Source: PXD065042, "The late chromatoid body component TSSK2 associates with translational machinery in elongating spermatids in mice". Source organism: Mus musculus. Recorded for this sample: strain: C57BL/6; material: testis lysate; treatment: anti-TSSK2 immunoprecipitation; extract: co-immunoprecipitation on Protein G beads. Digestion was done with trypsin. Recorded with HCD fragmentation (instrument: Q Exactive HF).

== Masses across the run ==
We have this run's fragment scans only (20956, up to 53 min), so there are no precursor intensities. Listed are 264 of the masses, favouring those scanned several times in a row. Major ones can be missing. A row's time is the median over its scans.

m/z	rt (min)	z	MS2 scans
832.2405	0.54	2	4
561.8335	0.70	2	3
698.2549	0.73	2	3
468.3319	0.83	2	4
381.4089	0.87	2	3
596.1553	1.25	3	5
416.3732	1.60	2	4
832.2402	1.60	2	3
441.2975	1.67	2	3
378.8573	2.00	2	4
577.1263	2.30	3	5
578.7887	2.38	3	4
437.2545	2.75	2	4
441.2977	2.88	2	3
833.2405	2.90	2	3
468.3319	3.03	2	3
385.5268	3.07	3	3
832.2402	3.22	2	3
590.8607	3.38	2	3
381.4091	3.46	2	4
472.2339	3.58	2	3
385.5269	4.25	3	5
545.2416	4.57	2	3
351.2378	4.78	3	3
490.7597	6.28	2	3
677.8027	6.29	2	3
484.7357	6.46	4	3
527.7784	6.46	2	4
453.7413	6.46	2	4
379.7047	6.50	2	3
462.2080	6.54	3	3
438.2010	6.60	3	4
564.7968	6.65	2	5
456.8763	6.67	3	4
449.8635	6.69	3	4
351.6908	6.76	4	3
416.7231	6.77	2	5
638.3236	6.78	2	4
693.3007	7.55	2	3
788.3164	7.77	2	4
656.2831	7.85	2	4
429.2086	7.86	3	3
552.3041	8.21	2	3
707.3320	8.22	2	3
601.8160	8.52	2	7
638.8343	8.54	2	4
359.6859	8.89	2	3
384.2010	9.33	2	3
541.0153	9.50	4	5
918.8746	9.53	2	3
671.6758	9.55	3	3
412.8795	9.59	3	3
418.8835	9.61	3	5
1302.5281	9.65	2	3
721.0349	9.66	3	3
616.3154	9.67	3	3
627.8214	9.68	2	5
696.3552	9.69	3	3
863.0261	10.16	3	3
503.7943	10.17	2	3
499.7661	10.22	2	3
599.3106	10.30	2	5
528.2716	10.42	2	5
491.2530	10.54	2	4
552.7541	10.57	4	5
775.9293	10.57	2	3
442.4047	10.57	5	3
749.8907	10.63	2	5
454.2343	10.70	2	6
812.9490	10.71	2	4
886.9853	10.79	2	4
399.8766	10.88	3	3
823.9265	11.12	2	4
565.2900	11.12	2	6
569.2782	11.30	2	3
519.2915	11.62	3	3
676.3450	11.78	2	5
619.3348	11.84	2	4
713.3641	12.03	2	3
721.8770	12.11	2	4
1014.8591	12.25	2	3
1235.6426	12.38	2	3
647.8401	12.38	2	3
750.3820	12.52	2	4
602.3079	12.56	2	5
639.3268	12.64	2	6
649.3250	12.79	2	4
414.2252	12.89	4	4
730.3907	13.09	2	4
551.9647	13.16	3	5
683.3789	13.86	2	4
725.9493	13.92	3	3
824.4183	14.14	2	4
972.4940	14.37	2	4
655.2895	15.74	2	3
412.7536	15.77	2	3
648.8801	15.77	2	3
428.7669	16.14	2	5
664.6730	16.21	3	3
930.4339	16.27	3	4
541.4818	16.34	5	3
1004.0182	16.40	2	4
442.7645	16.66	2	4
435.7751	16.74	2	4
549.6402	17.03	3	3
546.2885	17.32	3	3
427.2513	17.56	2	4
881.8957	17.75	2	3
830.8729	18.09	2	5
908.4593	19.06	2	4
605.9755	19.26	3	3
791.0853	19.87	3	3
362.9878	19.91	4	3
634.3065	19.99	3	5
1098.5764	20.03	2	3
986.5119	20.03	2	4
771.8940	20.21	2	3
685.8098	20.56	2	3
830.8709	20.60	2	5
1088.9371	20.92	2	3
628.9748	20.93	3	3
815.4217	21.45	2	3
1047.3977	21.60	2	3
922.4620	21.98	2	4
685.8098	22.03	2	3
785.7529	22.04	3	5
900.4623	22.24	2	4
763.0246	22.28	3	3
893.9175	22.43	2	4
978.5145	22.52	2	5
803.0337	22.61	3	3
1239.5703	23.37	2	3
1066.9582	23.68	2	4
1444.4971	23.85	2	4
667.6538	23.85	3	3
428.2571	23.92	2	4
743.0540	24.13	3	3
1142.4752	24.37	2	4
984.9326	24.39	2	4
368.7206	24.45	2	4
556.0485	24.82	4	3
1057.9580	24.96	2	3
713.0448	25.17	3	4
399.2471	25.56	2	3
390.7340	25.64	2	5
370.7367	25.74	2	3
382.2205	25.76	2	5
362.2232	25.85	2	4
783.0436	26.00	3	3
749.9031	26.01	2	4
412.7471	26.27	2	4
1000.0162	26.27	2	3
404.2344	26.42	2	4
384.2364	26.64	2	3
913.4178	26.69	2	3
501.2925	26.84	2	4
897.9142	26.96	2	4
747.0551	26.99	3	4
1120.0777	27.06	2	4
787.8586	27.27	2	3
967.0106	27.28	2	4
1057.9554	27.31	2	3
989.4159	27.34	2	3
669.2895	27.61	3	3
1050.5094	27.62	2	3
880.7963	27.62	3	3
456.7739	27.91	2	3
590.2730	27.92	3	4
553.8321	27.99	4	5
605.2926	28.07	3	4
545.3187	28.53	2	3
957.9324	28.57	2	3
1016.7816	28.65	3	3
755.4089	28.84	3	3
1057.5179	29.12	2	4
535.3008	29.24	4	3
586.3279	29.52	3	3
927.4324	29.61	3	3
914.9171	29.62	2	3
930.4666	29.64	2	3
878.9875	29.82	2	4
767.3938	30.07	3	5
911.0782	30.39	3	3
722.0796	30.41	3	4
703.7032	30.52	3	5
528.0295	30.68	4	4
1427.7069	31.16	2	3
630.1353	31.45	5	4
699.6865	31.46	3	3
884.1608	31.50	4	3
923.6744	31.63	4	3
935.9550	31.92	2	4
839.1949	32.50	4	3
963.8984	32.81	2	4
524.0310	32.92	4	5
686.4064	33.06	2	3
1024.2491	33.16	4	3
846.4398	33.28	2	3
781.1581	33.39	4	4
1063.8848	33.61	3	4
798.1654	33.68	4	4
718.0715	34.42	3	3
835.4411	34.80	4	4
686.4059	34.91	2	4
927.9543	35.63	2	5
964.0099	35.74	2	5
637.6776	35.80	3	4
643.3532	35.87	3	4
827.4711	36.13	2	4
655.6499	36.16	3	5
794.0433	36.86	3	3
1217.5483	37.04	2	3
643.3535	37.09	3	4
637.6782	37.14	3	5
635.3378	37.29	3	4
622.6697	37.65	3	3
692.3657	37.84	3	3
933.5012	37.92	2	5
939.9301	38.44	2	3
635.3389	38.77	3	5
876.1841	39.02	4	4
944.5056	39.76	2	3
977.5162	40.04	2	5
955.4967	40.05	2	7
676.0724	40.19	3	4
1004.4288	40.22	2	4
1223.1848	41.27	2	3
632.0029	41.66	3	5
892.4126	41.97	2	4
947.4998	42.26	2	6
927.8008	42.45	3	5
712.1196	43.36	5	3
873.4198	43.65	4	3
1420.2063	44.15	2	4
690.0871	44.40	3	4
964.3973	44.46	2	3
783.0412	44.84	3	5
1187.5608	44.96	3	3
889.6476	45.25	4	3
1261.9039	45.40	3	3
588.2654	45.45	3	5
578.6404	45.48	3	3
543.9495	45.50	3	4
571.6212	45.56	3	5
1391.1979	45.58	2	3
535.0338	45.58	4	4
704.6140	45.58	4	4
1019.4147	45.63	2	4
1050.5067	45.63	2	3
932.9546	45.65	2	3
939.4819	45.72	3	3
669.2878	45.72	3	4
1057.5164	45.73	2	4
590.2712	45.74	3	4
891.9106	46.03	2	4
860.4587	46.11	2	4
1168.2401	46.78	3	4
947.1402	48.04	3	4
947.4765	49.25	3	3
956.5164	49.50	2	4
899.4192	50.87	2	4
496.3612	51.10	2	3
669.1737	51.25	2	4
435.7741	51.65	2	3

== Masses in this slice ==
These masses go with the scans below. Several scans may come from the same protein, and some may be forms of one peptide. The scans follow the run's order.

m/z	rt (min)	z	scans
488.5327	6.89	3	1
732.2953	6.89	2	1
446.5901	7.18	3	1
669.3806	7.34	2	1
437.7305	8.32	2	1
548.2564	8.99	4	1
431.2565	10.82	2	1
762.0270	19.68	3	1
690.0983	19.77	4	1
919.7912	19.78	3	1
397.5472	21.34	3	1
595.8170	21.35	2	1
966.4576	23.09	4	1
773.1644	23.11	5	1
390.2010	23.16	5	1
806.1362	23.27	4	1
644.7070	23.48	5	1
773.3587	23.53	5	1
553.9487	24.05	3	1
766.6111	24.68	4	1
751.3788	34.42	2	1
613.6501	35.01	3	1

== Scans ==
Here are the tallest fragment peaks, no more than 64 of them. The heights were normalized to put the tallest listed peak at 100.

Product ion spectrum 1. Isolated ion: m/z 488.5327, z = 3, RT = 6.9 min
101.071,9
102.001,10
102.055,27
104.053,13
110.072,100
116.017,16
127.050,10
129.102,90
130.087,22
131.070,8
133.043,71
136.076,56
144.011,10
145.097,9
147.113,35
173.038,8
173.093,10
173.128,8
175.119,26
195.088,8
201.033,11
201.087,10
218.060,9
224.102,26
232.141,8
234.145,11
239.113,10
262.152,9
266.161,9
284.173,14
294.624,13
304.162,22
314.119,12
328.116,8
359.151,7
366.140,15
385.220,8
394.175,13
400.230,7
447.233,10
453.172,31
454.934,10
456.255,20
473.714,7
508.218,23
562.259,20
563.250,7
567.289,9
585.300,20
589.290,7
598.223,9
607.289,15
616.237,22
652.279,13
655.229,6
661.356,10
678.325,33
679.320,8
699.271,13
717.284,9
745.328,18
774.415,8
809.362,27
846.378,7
Annotated peaks:
y1	147.11
y2	234.15
y3	394.18
y4	508.22
y5	607.29
y6	678.33
y7	809.36
y8^2	473.71
y12^2	652.28
b2	218.06
b6	655.23
b6^2	328.12
y1-H2O	129.10
y1-NH3	130.09
a1	133.04
Imm-E	102.06
Imm-M	104.05
Imm-H	110.07
Peptide call: C(cam)GENGHMAVNC(cam)SK
Match confidence: very strong, 99%
Source protein: CCHC-type zinc finger nucleic acid binding protein (Zcchc13, Q9D548)

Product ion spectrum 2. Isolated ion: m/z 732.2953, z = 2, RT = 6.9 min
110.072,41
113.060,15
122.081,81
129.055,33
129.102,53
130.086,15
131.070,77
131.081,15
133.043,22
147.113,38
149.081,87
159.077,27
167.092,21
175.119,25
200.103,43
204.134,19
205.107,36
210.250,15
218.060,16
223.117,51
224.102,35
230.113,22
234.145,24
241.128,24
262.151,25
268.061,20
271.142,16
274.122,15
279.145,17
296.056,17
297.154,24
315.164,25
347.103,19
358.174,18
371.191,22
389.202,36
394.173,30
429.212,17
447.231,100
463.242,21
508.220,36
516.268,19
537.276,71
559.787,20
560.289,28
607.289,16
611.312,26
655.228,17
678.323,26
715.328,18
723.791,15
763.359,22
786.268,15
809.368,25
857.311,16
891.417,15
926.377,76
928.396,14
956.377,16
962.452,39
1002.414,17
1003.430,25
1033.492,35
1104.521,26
The same neutral mass as scan 1, at another charge and at about the same time. Recurring here: scan 1's b6, y1, y2, y3, y4, y5, y6 and y7.
Annotated peaks:
y1	147.11
y2	234.15
y3	394.17
y4	508.22
y5	607.29
y6	678.32
y7	809.37
b2	218.06
b3	347.10
b6	655.23
b7	786.27
b8	857.31
b9	956.38
y1-H2O	129.10
y1-NH3	130.09
a1	133.04
prec-NH3^2	723.79
Imm-H	110.07
Peptide call: C(cam)GENGHMAVNC(cam)SK
Match confidence: very strong, 99%
Source protein: CCHC-type zinc finger nucleic acid binding protein (Zcchc13, Q9D548)

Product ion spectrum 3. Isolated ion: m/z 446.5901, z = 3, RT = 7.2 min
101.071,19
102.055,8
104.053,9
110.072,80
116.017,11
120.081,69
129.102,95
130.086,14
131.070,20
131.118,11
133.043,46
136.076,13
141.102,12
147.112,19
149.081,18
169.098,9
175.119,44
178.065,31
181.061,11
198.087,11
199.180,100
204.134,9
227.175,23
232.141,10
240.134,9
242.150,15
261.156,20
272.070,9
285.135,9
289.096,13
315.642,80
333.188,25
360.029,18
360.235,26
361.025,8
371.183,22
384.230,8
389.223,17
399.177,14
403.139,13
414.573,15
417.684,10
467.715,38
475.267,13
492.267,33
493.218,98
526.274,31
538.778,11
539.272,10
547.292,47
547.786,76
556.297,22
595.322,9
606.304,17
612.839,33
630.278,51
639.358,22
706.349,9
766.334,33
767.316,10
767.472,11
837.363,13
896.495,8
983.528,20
Annotated peaks:
y1	147.11
y2	204.13
y3	261.16
y5	526.27
y6	639.36
y7^2	384.23
y8	896.50
y9	983.53
y9^2	492.27
y10^2	556.30
y11^2	612.84
b2	227.18
y1-H2O	129.10
y1-NH3	130.09
y10-H2O^2	547.29
y10-NH3^2	547.79
a2	199.18
Imm-Q	101.07
Imm-E	102.06
Imm-H	110.07
Peptide call: ILQSEKIHQGGK
Match confidence: very strong, 99%
Source protein: Piwi-like protein 1 (Piwil1, Q9JMB7)
Likely also present: C(cam)QNPAC(cam)MDKGR [z=3] - y1 175.12, y2 232.14, b2 289.10, y3 360.24, b3 403.14, y5 606.30, y6 766.33

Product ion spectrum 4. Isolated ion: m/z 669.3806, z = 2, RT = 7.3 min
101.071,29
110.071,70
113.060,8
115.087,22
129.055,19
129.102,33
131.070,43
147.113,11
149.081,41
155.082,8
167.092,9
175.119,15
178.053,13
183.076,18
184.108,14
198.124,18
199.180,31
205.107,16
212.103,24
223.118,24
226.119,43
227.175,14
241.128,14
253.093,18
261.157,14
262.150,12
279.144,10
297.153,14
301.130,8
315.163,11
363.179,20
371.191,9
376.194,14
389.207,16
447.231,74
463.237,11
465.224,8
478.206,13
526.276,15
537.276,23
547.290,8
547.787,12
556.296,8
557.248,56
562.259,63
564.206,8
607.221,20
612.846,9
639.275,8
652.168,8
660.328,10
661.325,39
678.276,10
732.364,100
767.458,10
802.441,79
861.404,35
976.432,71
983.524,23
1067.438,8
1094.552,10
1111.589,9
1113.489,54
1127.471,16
The same neutral mass as scan 3, at another charge and at about the same time. Recurring here: scan 3's b2, y1, y3, y5, y9, y10^2 and y11^2.
Annotated peaks:
y1	147.11
y3	261.16
y4	389.21
y5	526.28
y7	767.46
y9	983.52
y10	1111.59
y10^2	556.30
y11^2	612.85
b2	227.18
y1-H2O	129.10
y10-NH3	1094.55
y10-H2O^2	547.29
y10-NH3^2	547.79
a2	199.18
Imm-Q	101.07
Imm-H	110.07
Peptide call: ILQSEKIHQGGK
Match confidence: very strong, 99%
Source protein: Piwi-like protein 1 (Piwil1, Q9JMB7)

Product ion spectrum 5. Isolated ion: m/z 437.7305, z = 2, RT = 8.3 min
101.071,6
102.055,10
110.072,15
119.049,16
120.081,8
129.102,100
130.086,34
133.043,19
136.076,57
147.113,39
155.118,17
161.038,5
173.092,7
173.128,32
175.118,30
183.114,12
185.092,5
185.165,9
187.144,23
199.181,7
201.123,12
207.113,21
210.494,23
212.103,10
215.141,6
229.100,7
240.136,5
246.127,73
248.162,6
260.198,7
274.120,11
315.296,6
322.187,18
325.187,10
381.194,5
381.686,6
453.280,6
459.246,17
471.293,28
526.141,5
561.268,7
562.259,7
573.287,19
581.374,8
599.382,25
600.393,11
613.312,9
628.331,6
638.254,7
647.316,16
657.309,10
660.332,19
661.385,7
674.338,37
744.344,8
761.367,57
Annotated peaks:
y1	175.12
y2	322.19
y3	459.25
y4	573.29
y5	674.34
y6	761.37
b2	201.12
y5-NH3	657.31
y6-NH3	744.34
b2-H2O	183.11
a2	173.13
Imm-H	110.07
Imm-F	120.08
Peptide call: LSTNHFR
Match confidence: very strong, 99%
Source protein: Piwi-like protein 1 (Piwil1, Q9JMB7)

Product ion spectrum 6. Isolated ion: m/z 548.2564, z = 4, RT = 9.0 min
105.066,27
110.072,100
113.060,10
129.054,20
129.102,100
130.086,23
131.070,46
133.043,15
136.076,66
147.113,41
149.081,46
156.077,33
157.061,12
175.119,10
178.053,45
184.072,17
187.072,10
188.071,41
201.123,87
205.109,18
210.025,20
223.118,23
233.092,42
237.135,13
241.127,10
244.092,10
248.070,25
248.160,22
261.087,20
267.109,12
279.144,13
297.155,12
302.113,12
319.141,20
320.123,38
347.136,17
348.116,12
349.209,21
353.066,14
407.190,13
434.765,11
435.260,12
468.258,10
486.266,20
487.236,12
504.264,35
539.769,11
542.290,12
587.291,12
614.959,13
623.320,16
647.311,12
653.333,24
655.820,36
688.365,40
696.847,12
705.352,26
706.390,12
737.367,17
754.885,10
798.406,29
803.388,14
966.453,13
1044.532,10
Annotated peaks: none made
Peptide call: unassigned

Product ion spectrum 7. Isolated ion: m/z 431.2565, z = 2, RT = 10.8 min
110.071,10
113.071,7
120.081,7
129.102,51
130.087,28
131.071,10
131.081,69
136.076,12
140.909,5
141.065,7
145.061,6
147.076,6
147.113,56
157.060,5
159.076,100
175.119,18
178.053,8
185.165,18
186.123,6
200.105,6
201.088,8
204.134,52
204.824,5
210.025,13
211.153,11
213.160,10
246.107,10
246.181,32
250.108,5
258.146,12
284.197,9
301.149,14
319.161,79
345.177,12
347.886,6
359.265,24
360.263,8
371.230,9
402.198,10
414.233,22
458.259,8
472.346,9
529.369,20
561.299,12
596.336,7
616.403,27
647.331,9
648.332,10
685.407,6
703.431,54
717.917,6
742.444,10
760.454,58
Annotated peaks:
y1	147.11
y2	246.18
y3	359.27
y4	472.35
y5	529.37
y6	616.40
y7	703.43
y8	760.45
b2	159.08
b3	246.11
y1-H2O	129.10
y1-NH3	130.09
y8-H2O	742.44
b2-H2O	141.07
a2	131.08
int(GS)	145.06
int(IV-CO)	185.17
int(IV)	213.16
int(SGI)	258.15
int(GII)	284.20
int(SSGI)	345.18
int(SGII)	371.23
Peptide call: TGSSGIIVK
Match confidence: very strong, 99%
Source protein: Piwi-like protein 1 (Piwil1, Q9JMB7)

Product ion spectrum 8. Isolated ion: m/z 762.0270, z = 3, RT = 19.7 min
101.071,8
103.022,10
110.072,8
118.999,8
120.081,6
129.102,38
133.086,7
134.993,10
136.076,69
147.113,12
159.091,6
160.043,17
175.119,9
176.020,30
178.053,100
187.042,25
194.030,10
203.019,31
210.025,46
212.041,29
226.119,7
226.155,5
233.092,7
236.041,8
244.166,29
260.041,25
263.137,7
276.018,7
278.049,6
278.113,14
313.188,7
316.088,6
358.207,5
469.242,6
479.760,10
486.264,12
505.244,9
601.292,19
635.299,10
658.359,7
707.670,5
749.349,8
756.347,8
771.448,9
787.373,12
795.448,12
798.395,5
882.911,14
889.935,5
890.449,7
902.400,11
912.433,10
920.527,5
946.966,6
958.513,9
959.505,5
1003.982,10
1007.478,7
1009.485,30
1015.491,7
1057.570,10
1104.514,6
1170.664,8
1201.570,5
Annotated peaks:
y1	147.11
y2	244.17
y3	358.21
y4	486.26
y5	601.29
y6	787.37
y7	902.40
y8	1015.49
y14^2	882.91
y15^2	946.97
y16^2	1003.98
y17^3	707.67
b2	278.11
b10^2	635.30
b12^2	749.35
y1-H2O	129.10
y2-H2O	226.16
y4-NH3	469.24
prec-NH3^3	756.35
Imm-Q	101.07
Imm-Y	136.08
Imm-W	159.09
Peptide call: YNNKTYRVDDIDWDQNPK
Match confidence: very strong, 99%
Source protein: Piwi-like protein 1 (Piwil1, Q9JMB7)

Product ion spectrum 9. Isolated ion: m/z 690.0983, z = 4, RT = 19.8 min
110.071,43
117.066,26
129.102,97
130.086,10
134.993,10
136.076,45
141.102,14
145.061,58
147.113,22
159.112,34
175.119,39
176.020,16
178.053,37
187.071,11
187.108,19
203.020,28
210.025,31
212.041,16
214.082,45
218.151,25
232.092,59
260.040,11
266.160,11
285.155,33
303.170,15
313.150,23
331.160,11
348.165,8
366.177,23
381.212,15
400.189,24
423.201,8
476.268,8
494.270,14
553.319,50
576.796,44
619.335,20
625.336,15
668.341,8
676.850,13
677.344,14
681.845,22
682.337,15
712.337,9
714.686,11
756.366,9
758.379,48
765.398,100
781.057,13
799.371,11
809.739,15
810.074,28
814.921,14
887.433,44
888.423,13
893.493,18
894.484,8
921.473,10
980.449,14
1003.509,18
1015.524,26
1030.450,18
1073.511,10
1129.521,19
Annotated peaks:
y1	175.12
y4	553.32
y5	668.34
y6	765.40
y7	893.49
y11^2	619.34
y12^2	676.85
y13^2	758.38
y14^2	814.92
y16^2	921.47
y21^3	809.74
b2	145.06
b3	232.09
b4	331.16
b10	1030.45
b11	1129.52
b3-H2O	214.08
b4-H2O	313.15
a2	117.07
int(SV-CO)	159.11
int(SV)	187.11
int(DHI)	366.18
int(SPTH)	423.20
int(PTHYNV)	712.34
Imm-H	110.07
Imm-Y	136.08
y21^3 M+1	810.07
Peptide call: SGSVSPTHYNVIYDSSGLKPDHIQR
Match confidence: very strong, 99%
Source protein: Piwi-like protein 1 (Piwil1, Q9JMB7)

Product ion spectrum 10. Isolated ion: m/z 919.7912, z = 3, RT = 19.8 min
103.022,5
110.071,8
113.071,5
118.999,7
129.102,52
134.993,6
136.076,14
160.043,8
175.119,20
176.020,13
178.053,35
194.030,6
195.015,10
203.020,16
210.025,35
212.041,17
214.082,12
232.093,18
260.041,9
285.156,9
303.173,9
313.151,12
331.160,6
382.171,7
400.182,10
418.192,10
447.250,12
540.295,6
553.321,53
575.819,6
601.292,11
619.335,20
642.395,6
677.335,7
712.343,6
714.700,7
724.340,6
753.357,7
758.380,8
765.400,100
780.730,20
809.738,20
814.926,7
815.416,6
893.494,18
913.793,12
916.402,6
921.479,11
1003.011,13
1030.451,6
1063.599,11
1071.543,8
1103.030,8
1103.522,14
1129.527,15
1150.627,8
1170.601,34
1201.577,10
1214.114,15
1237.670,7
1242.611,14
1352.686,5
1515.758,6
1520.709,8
Same neutral mass as scan 9, in a different charge state and at about the same time. Shared peaks include scan 9's y1, y4, y6, y7, y11^2, y13^2, y14^2 and y16^2.
Annotated peaks:
y1	175.12
y2	303.17
y4	553.32
y6	765.40
y7	893.49
y7^2	447.25
y9	1063.60
y10	1150.63
y10^2	575.82
y11	1237.67
y11^2	619.34
y12	1352.69
y13	1515.76
y13^2	758.38
y14^2	814.93
y16^2	921.48
y17^2	1003.01
y18^2	1071.54
y20^2	1170.60
y21^2	1214.11
b3	232.09
b4	331.16
b5	418.19
b8	753.36
b9	916.40
b10	1030.45
b11	1129.53
b12	1242.61
b14	1520.71
b21^2	1103.03
b3-H2O	214.08
b4-H2O	313.15
b5-H2O	400.18
prec-H2O^3	913.79
int(PTHYNV)	712.34
Imm-H	110.07
Imm-Y	136.08
b21^2 M+1	1103.52
Peptide call: SGSVSPTHYNVIYDSSGLKPDHIQR
Match confidence: very strong, 99%
Source protein: Piwi-like protein 1 (Piwil1, Q9JMB7)

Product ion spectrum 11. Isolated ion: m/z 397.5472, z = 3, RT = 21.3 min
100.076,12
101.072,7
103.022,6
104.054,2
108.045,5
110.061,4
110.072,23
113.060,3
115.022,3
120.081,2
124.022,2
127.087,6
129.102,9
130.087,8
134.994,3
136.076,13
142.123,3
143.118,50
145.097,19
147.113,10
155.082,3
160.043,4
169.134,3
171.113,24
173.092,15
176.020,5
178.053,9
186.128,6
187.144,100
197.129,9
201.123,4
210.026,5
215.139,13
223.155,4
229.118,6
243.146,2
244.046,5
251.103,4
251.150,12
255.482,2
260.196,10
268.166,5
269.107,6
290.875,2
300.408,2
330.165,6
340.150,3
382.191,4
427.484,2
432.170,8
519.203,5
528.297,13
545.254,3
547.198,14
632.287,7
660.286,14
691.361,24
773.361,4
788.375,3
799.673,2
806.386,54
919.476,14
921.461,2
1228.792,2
Annotated peaks:
y1	147.11
y2	260.20
y4	528.30
y5	691.36
y6	806.39
y7	919.48
b2	171.11
y1-H2O	129.10
y1-NH3	130.09
y6-H2O	788.38
a2	143.12
int(TLD)	330.17
int(MHL)	382.19
int(YMH)	432.17
int(YMHL)	545.25
int(DYMH)	547.20
Imm-M	104.05
Imm-H	110.07
Imm-Y	136.08
Peptide call: VATLDYMHLK
Match confidence: very strong, 99%
Source protein: Testis-specific serine kinase substrate (Tsks, O54887)

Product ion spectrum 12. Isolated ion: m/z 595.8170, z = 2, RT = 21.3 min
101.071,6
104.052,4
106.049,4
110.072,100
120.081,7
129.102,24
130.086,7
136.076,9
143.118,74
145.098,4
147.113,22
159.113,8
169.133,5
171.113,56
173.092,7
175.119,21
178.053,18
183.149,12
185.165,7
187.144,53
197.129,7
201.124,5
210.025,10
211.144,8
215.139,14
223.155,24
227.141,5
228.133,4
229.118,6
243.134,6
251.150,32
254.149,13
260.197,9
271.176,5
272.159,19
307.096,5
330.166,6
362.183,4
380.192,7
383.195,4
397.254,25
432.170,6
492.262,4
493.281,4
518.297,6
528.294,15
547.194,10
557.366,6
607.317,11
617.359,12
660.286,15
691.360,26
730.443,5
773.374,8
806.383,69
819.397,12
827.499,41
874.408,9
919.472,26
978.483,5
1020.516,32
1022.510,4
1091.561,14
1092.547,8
The same neutral mass as scan 11, at another charge and at about the same time. Shared peaks include scan 11's b2, y1, y2, y4, y5, y6 and y7.
Annotated peaks:
y1	147.11
y2	260.20
y3	397.25
y4	528.29
y5	691.36
y6	806.38
y7	919.47
y8	1020.52
y9	1091.56
b2	171.11
b3	272.16
y1-H2O	129.10
y1-NH3	130.09
b3-H2O	254.15
a2	143.12
int(AT-CO)	145.10
int(AT)	173.09
int(TL-CO)	187.14
int(TL-H2O)	197.13
int(LD-CO)	201.12
int(TL)	215.14
int(HL-CO)	223.16
int(LD)	229.12
int(HL)	251.15
int(TLD)	330.17
int(YMH)	432.17
int(DYMH)	547.19
Imm-M	104.05
Imm-H	110.07
Imm-Y	136.08
Peptide call: VATLDYMHLK
Match confidence: very strong, 99%
Source protein: Testis-specific serine kinase substrate (Tsks, O54887)

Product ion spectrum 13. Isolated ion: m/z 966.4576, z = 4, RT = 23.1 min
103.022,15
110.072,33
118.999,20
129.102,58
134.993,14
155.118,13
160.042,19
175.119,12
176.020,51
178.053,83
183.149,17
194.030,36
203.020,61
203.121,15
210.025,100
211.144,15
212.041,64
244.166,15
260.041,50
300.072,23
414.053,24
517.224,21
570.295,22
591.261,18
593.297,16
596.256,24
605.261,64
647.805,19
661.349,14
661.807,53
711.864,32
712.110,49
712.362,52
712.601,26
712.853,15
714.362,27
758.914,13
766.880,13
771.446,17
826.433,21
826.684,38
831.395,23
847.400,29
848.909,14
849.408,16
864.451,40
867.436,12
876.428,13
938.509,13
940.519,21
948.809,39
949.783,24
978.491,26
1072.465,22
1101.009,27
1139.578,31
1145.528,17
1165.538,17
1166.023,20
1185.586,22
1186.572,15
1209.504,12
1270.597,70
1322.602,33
Annotated peaks:
y5	517.22
y11	1139.58
y11^2	570.30
y19^2	848.91
y25^2	1101.01
y26^2	1165.54
y28^2	1270.60
y28^3	847.40
b9	1072.47
b10	1209.50
b10^2	605.26
b11	1322.60
b11^2	661.81
b13^2	766.88
b14^2	831.40
b10-H2O^2	596.26
Imm-H	110.07
y19^2 M+1	849.41
Peptide call: MC(cam)SLHDQLSHLPLEGSTGAMGGGSNGGAPPKRGSPGSEQ as its M+1 isotope
Match confidence: weak, 60%
Source protein: Testis-specific serine kinase substrate (Tsks, O54887), if the peptide is right

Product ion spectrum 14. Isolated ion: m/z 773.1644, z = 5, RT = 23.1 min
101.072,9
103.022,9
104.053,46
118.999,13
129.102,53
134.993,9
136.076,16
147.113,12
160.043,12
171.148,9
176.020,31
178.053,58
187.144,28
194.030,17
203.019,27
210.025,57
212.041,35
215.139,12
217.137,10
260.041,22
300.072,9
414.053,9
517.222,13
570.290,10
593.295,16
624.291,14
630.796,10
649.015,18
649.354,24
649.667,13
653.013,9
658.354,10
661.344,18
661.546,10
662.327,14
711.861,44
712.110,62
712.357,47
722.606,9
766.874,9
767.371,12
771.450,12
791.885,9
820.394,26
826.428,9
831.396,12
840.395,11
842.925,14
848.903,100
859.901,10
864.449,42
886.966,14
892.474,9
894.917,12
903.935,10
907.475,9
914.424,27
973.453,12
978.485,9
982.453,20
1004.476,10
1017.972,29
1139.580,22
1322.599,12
Annotated peaks:
y5	517.22
y11	1139.58
y11^2	570.29
y17^2	791.89
y18^2	820.39
y19^2	848.90
y20^2	914.42
b11	1322.60
b13^2	766.87
b14^2	831.40
b15^2	859.90
b18^2	982.45
b19^2	1017.97
y19-NH3^2	840.40
b18-H2O^2	973.45
Imm-Q	101.07
Imm-M	104.05
b13^2 M+1	767.37
Peptide call: MC(cam)SLHDQLSHLPLEGSTGAMGGGSNGGAPPKRGSPGSEQ
Match confidence: strong, 90%
Source protein: Testis-specific serine kinase substrate (Tsks, O54887)

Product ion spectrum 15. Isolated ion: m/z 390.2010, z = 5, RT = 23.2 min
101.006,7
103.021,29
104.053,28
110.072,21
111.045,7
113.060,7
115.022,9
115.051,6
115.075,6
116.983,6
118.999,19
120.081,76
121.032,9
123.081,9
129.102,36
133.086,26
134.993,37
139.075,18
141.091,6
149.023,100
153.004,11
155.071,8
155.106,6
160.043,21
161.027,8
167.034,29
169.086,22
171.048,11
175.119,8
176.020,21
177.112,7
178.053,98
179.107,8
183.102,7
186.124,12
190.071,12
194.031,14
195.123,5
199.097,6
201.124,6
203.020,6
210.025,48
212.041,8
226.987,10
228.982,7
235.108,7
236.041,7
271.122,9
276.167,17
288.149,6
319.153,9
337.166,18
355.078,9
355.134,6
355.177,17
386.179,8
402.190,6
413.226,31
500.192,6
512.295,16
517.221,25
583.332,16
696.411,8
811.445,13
Annotated peaks:
y1	175.12
y2	276.17
y3	413.23
y4	512.30
y5	583.33
y6	696.41
y7	811.45
b2	288.15
b3	402.19
b4	517.22
b2-NH3	271.12
b4-NH3	500.19
int(RND)	386.18
Imm-M	104.05
Imm-H	110.07
Imm-F	120.08
Peptide call: MRNDFNVMKDLAVHTR
Match confidence: very strong, 99%
Source protein: Piwi-like protein 1 (Piwil1, Q9JMB7)

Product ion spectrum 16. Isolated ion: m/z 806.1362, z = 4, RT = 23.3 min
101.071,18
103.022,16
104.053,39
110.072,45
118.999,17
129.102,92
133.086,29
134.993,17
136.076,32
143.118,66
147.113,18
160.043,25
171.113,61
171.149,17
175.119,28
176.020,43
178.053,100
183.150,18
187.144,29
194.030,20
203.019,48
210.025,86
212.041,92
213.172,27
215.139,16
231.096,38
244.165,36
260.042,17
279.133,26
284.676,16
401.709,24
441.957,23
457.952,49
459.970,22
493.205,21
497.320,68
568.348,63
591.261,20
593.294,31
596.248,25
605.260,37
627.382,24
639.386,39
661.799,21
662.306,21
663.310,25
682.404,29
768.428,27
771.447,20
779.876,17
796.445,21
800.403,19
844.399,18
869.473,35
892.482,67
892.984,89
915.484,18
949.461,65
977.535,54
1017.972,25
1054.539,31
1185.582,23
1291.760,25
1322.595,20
Annotated peaks:
y1	175.12
y4	497.32
y5	568.35
y7	682.40
y8	796.45
y12	1054.54
y13	1185.58
y13^2	593.29
y18^2	779.88
y19^2	844.40
y21^2	949.46
b10^2	605.26
b11	1322.60
b11^2	661.80
b19^2	1017.97
b10-H2O^2	596.25
Imm-Q	101.07
Imm-M	104.05
Imm-H	110.07
b11^2 M+1	662.31
Peptide call: MC(cam)SLHDQLSHLPLEGSTGAMGGGSNGGAPPKR as its M+2 isotope
Match confidence: strong, 90%
Source protein: Testis-specific serine kinase substrate (Tsks, O54887)

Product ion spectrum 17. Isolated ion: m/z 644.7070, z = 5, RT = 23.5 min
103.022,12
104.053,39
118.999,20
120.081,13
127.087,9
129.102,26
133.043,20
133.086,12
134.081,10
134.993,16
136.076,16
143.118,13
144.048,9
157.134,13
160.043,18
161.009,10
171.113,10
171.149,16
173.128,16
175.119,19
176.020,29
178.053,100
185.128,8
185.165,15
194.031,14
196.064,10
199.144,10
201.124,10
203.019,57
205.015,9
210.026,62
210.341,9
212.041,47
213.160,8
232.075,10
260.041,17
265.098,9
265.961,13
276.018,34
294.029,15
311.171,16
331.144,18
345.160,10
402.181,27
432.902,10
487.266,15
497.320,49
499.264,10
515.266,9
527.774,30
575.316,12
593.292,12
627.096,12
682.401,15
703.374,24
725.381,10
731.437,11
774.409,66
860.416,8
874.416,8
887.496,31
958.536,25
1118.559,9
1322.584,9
Annotated peaks:
y1	175.12
y4	497.32
y7	682.40
y11^2	499.26
y12^2	527.77
y13^2	593.29
Imm-M	104.05
Imm-C(cam)	133.04
Peptide call: MC(cam)SLHDQLSHLPLEGSTGAMGGGSNGGAPPKR
Match confidence: weak, 60%
Source protein: Testis-specific serine kinase substrate (Tsks, O54887), if the peptide is right

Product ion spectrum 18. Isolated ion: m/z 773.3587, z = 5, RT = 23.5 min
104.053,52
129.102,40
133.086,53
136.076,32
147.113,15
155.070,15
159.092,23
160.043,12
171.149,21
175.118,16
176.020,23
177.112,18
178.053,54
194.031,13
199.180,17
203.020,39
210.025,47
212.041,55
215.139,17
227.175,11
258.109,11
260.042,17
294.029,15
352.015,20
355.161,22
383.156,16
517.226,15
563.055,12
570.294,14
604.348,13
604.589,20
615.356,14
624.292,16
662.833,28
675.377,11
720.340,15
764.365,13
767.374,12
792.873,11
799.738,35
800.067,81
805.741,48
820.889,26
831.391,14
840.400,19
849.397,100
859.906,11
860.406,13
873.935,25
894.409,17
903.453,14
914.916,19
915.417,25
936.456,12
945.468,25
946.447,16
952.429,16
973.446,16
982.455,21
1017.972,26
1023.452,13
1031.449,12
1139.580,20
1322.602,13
Against scan 14, this peptide measures about 0.97 Da heavier. Recurring here: that scan's b11, b14^2, b15^2, b18^2, b19^2, y5, y11 and y11^2. Shifted by that mass, divided by the ion's charge: that scan's y18^2 to 820.89, y19^2 to 849.40, y20^2 to 914.92.
Annotated peaks:
y5	517.23
y9	945.47
y11	1139.58
y11^2	570.29
y14^2	662.83
y18^2	820.89
y19^2	849.40
y20^2	914.92
b11	1322.60
b14^2	831.39
b15^2	859.91
b18^2	982.46
b19^2	1017.97
y2-H2O	258.11
b16-H2O^2	894.41
Imm-M	104.05
b15^2 M+1	860.41
y20^2 M+1	915.42
Peptide call: MC(cam)SLHDQLSHLPLEGSTGAMGGGSN(deam)GGAPPKRGSPGSEQ
Match confidence: strong, 85%
Source protein: Testis-specific serine kinase substrate (Tsks, O54887)

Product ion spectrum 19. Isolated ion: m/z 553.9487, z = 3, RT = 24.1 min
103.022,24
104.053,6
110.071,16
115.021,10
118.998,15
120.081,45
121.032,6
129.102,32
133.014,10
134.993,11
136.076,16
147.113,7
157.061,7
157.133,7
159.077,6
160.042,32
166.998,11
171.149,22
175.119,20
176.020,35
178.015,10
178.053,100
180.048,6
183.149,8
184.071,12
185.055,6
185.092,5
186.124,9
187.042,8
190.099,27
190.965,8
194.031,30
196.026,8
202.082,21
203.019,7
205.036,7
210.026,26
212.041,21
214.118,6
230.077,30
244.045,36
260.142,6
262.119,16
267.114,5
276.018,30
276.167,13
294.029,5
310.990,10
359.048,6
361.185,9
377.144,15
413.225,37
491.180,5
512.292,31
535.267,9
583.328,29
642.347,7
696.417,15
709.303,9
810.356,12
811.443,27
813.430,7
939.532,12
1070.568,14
Against scan 15, the neutral mass is about 287.14 Da lighter. Shared peaks include scan 15's y1, y2, y3, y4, y5, y6 and y7. Shifted by that mass: scan 15's b4 to 230.08 (b2 here).
Annotated peaks:
y1	175.12
y2	276.17
y3	413.23
y4	512.29
y5	583.33
y6	696.42
y7	811.44
y8	939.53
y9	1070.57
y11^2	642.35
b2	230.08
b3	377.14
b4	491.18
a2	202.08
int(FNV)	361.19
Imm-M	104.05
Imm-H	110.07
Imm-F	120.08
Peptide call: NDFNVMKDLAVHTR
Match confidence: very strong, 99%
Source protein: Piwi-like protein 1 (Piwil1, Q9JMB7)

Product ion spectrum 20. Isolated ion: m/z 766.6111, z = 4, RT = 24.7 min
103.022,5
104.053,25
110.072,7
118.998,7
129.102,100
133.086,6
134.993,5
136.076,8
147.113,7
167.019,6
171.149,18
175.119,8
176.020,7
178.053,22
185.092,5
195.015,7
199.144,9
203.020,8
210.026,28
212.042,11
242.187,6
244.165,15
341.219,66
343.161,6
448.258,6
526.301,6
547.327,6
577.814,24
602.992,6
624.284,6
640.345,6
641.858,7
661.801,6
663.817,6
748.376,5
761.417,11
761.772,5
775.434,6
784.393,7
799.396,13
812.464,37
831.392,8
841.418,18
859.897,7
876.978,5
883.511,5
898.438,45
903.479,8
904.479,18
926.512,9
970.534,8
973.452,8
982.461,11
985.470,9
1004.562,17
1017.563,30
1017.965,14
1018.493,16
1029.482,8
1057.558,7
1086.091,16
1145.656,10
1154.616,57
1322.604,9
Relative to scan 14, the neutral mass is about 798.37 Da lighter. Shared peaks include that scan's b11, b14^2, b15^2, b18^2 and b19^2. Moved by the same mass: scan 14's y11 to 341.22 (y3 here).
Annotated peaks:
y1	147.11
y2	244.17
y3	341.22
y6	526.30
y7	640.35
y9	784.39
y10	841.42
y11	898.44
y12	1029.48
b11	1322.60
b11^2	661.80
b14^2	831.39
b15^2	859.90
b18^2	982.46
b19^2	1017.97
y1-H2O	129.10
b18-H2O^2	973.45
Imm-M	104.05
Imm-H	110.07
Peptide call: MC(cam)SLHDQLSHLPLEGSTGAMGGGSNGGAPPK
Match confidence: strong, 90%
Source protein: Testis-specific serine kinase substrate (Tsks, O54887)

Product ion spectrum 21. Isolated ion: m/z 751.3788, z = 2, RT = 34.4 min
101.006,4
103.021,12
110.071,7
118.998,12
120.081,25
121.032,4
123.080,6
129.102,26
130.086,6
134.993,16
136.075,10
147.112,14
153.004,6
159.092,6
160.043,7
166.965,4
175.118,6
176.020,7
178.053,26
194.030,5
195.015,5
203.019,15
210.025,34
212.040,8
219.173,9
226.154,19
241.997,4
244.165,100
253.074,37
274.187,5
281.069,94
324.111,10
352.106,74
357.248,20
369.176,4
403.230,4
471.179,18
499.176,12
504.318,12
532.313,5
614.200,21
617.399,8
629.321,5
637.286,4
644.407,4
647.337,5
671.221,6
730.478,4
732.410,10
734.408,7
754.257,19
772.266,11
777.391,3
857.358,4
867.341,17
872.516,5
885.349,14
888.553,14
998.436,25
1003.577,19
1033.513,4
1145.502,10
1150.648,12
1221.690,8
Annotated peaks:
y1	147.11
y2	244.17
y3	357.25
y4	504.32
y5	617.40
y6	730.48
y8	888.55
y9	1003.58
y10	1150.65
y11	1221.69
b2	281.07
b3	352.11
b4	499.18
b5	614.20
b6	671.22
b7	772.27
b8	885.35
b9	998.44
b10	1145.50
y1-H2O	129.10
y1-NH3	130.09
y2-H2O	226.15
b7-H2O	754.26
b8-H2O	867.34
a2	253.07
a3	324.11
a4	471.18
a8	857.36
Imm-H	110.07
Imm-F	120.08
Peptide call: C(pyrocam)HAFDGTILFLPK
Match confidence: moderate, 75%
Source protein: Piwi-like protein 1 (Piwil1, Q9JMB7), if the peptide is right

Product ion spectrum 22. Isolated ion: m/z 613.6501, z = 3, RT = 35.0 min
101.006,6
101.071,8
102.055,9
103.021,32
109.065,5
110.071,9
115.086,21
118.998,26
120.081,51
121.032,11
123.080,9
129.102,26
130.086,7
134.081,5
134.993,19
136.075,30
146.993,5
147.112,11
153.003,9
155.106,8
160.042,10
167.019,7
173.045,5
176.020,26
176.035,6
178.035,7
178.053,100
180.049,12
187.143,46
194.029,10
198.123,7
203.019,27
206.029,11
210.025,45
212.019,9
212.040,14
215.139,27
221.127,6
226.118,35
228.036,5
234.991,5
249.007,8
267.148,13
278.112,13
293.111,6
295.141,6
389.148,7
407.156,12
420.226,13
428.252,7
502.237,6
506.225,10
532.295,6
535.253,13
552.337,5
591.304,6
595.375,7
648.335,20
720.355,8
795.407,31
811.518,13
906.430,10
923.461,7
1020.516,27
Annotated peaks:
y1	147.11
y3	420.23
y4	535.25
y5	648.34
y6	795.41
y7	923.46
y8	1020.52
b2	215.14
b4	428.25
b6	720.36
y1-H2O	129.10
y1-NH3	130.09
y7-NH3	906.43
a2	187.14
int(LDC(cam))	389.15
int(NYE)	407.16
int(VNYE)	506.23
Imm-Q	101.07
Imm-E	102.06
Imm-F	120.08
Imm-Y	136.08
Peptide call: TLVNYEVPQFLDC(cam)LK
Match confidence: very strong, 99%
Source protein: Piwi-like protein 1 (Piwil1, Q9JMB7)

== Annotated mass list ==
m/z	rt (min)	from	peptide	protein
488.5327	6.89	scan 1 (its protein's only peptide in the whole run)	C(cam)GENGHMAVNC(cam)SK	Zcchc13 (rests on one peptide)
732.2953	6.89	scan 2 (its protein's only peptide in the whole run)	C(cam)GENGHMAVNC(cam)SK	Zcchc13 (rests on one peptide)
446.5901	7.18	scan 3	ILQSEKIHQGGK	Piwil1
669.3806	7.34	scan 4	ILQSEKIHQGGK	Piwil1
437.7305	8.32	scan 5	LSTNHFR	Piwil1
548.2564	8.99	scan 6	unknown	-
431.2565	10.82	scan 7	TGSSGIIVK	Piwil1
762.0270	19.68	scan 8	YNNKTYRVDDIDWDQNPK	Piwil1
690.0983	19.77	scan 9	SGSVSPTHYNVIYDSSGLKPDHIQR	Piwil1
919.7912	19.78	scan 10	SGSVSPTHYNVIYDSSGLKPDHIQR	Piwil1
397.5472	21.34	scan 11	VATLDYMHLK	Tsks
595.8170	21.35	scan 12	VATLDYMHLK	Tsks
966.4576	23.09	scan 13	MC(cam)SLHDQLSHLPLEGSTGAMGGGSNGGAPPKRGSPGSEQ as its M+1 isotope (uncertain)	Tsks, if the peptide is right
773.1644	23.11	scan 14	MC(cam)SLHDQLSHLPLEGSTGAMGGGSNGGAPPKRGSPGSEQ	Tsks
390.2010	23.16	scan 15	MRNDFNVMKDLAVHTR	Piwil1
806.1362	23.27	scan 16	MC(cam)SLHDQLSHLPLEGSTGAMGGGSNGGAPPKR as its M+2 isotope	Tsks
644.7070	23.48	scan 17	MC(cam)SLHDQLSHLPLEGSTGAMGGGSNGGAPPKR (uncertain)	Tsks, if the peptide is right
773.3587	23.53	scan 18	MC(cam)SLHDQLSHLPLEGSTGAMGGGSN(deam)GGAPPKRGSPGSEQ	Tsks
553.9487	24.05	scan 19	NDFNVMKDLAVHTR	Piwil1
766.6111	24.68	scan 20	MC(cam)SLHDQLSHLPLEGSTGAMGGGSNGGAPPK	Tsks
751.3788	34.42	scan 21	C(pyrocam)HAFDGTILFLPK (uncertain)	Piwil1, if the peptide is right
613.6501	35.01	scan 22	TLVNYEVPQFLDC(cam)LK	Piwil1

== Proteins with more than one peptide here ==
- Scans 3, 4, 5, 7, 8, 9, 10, 15, 19 and 22: 8 peptides of Piwi-like protein 1 (Piwil1, Q9JMB7). These scans cover residues 106-121, 313-330, 397-412, 457-468, 712-726 and 787-811 of its 862 residues. Scan 21 may belong here too.
- Scans 11, 12, 14, 16, 18 and 20: 4 peptides of Testis-specific serine kinase substrate (Tsks, O54887). These scans cover residues 537-585 of its 585 residues. Scans 13 and 17 may belong here too.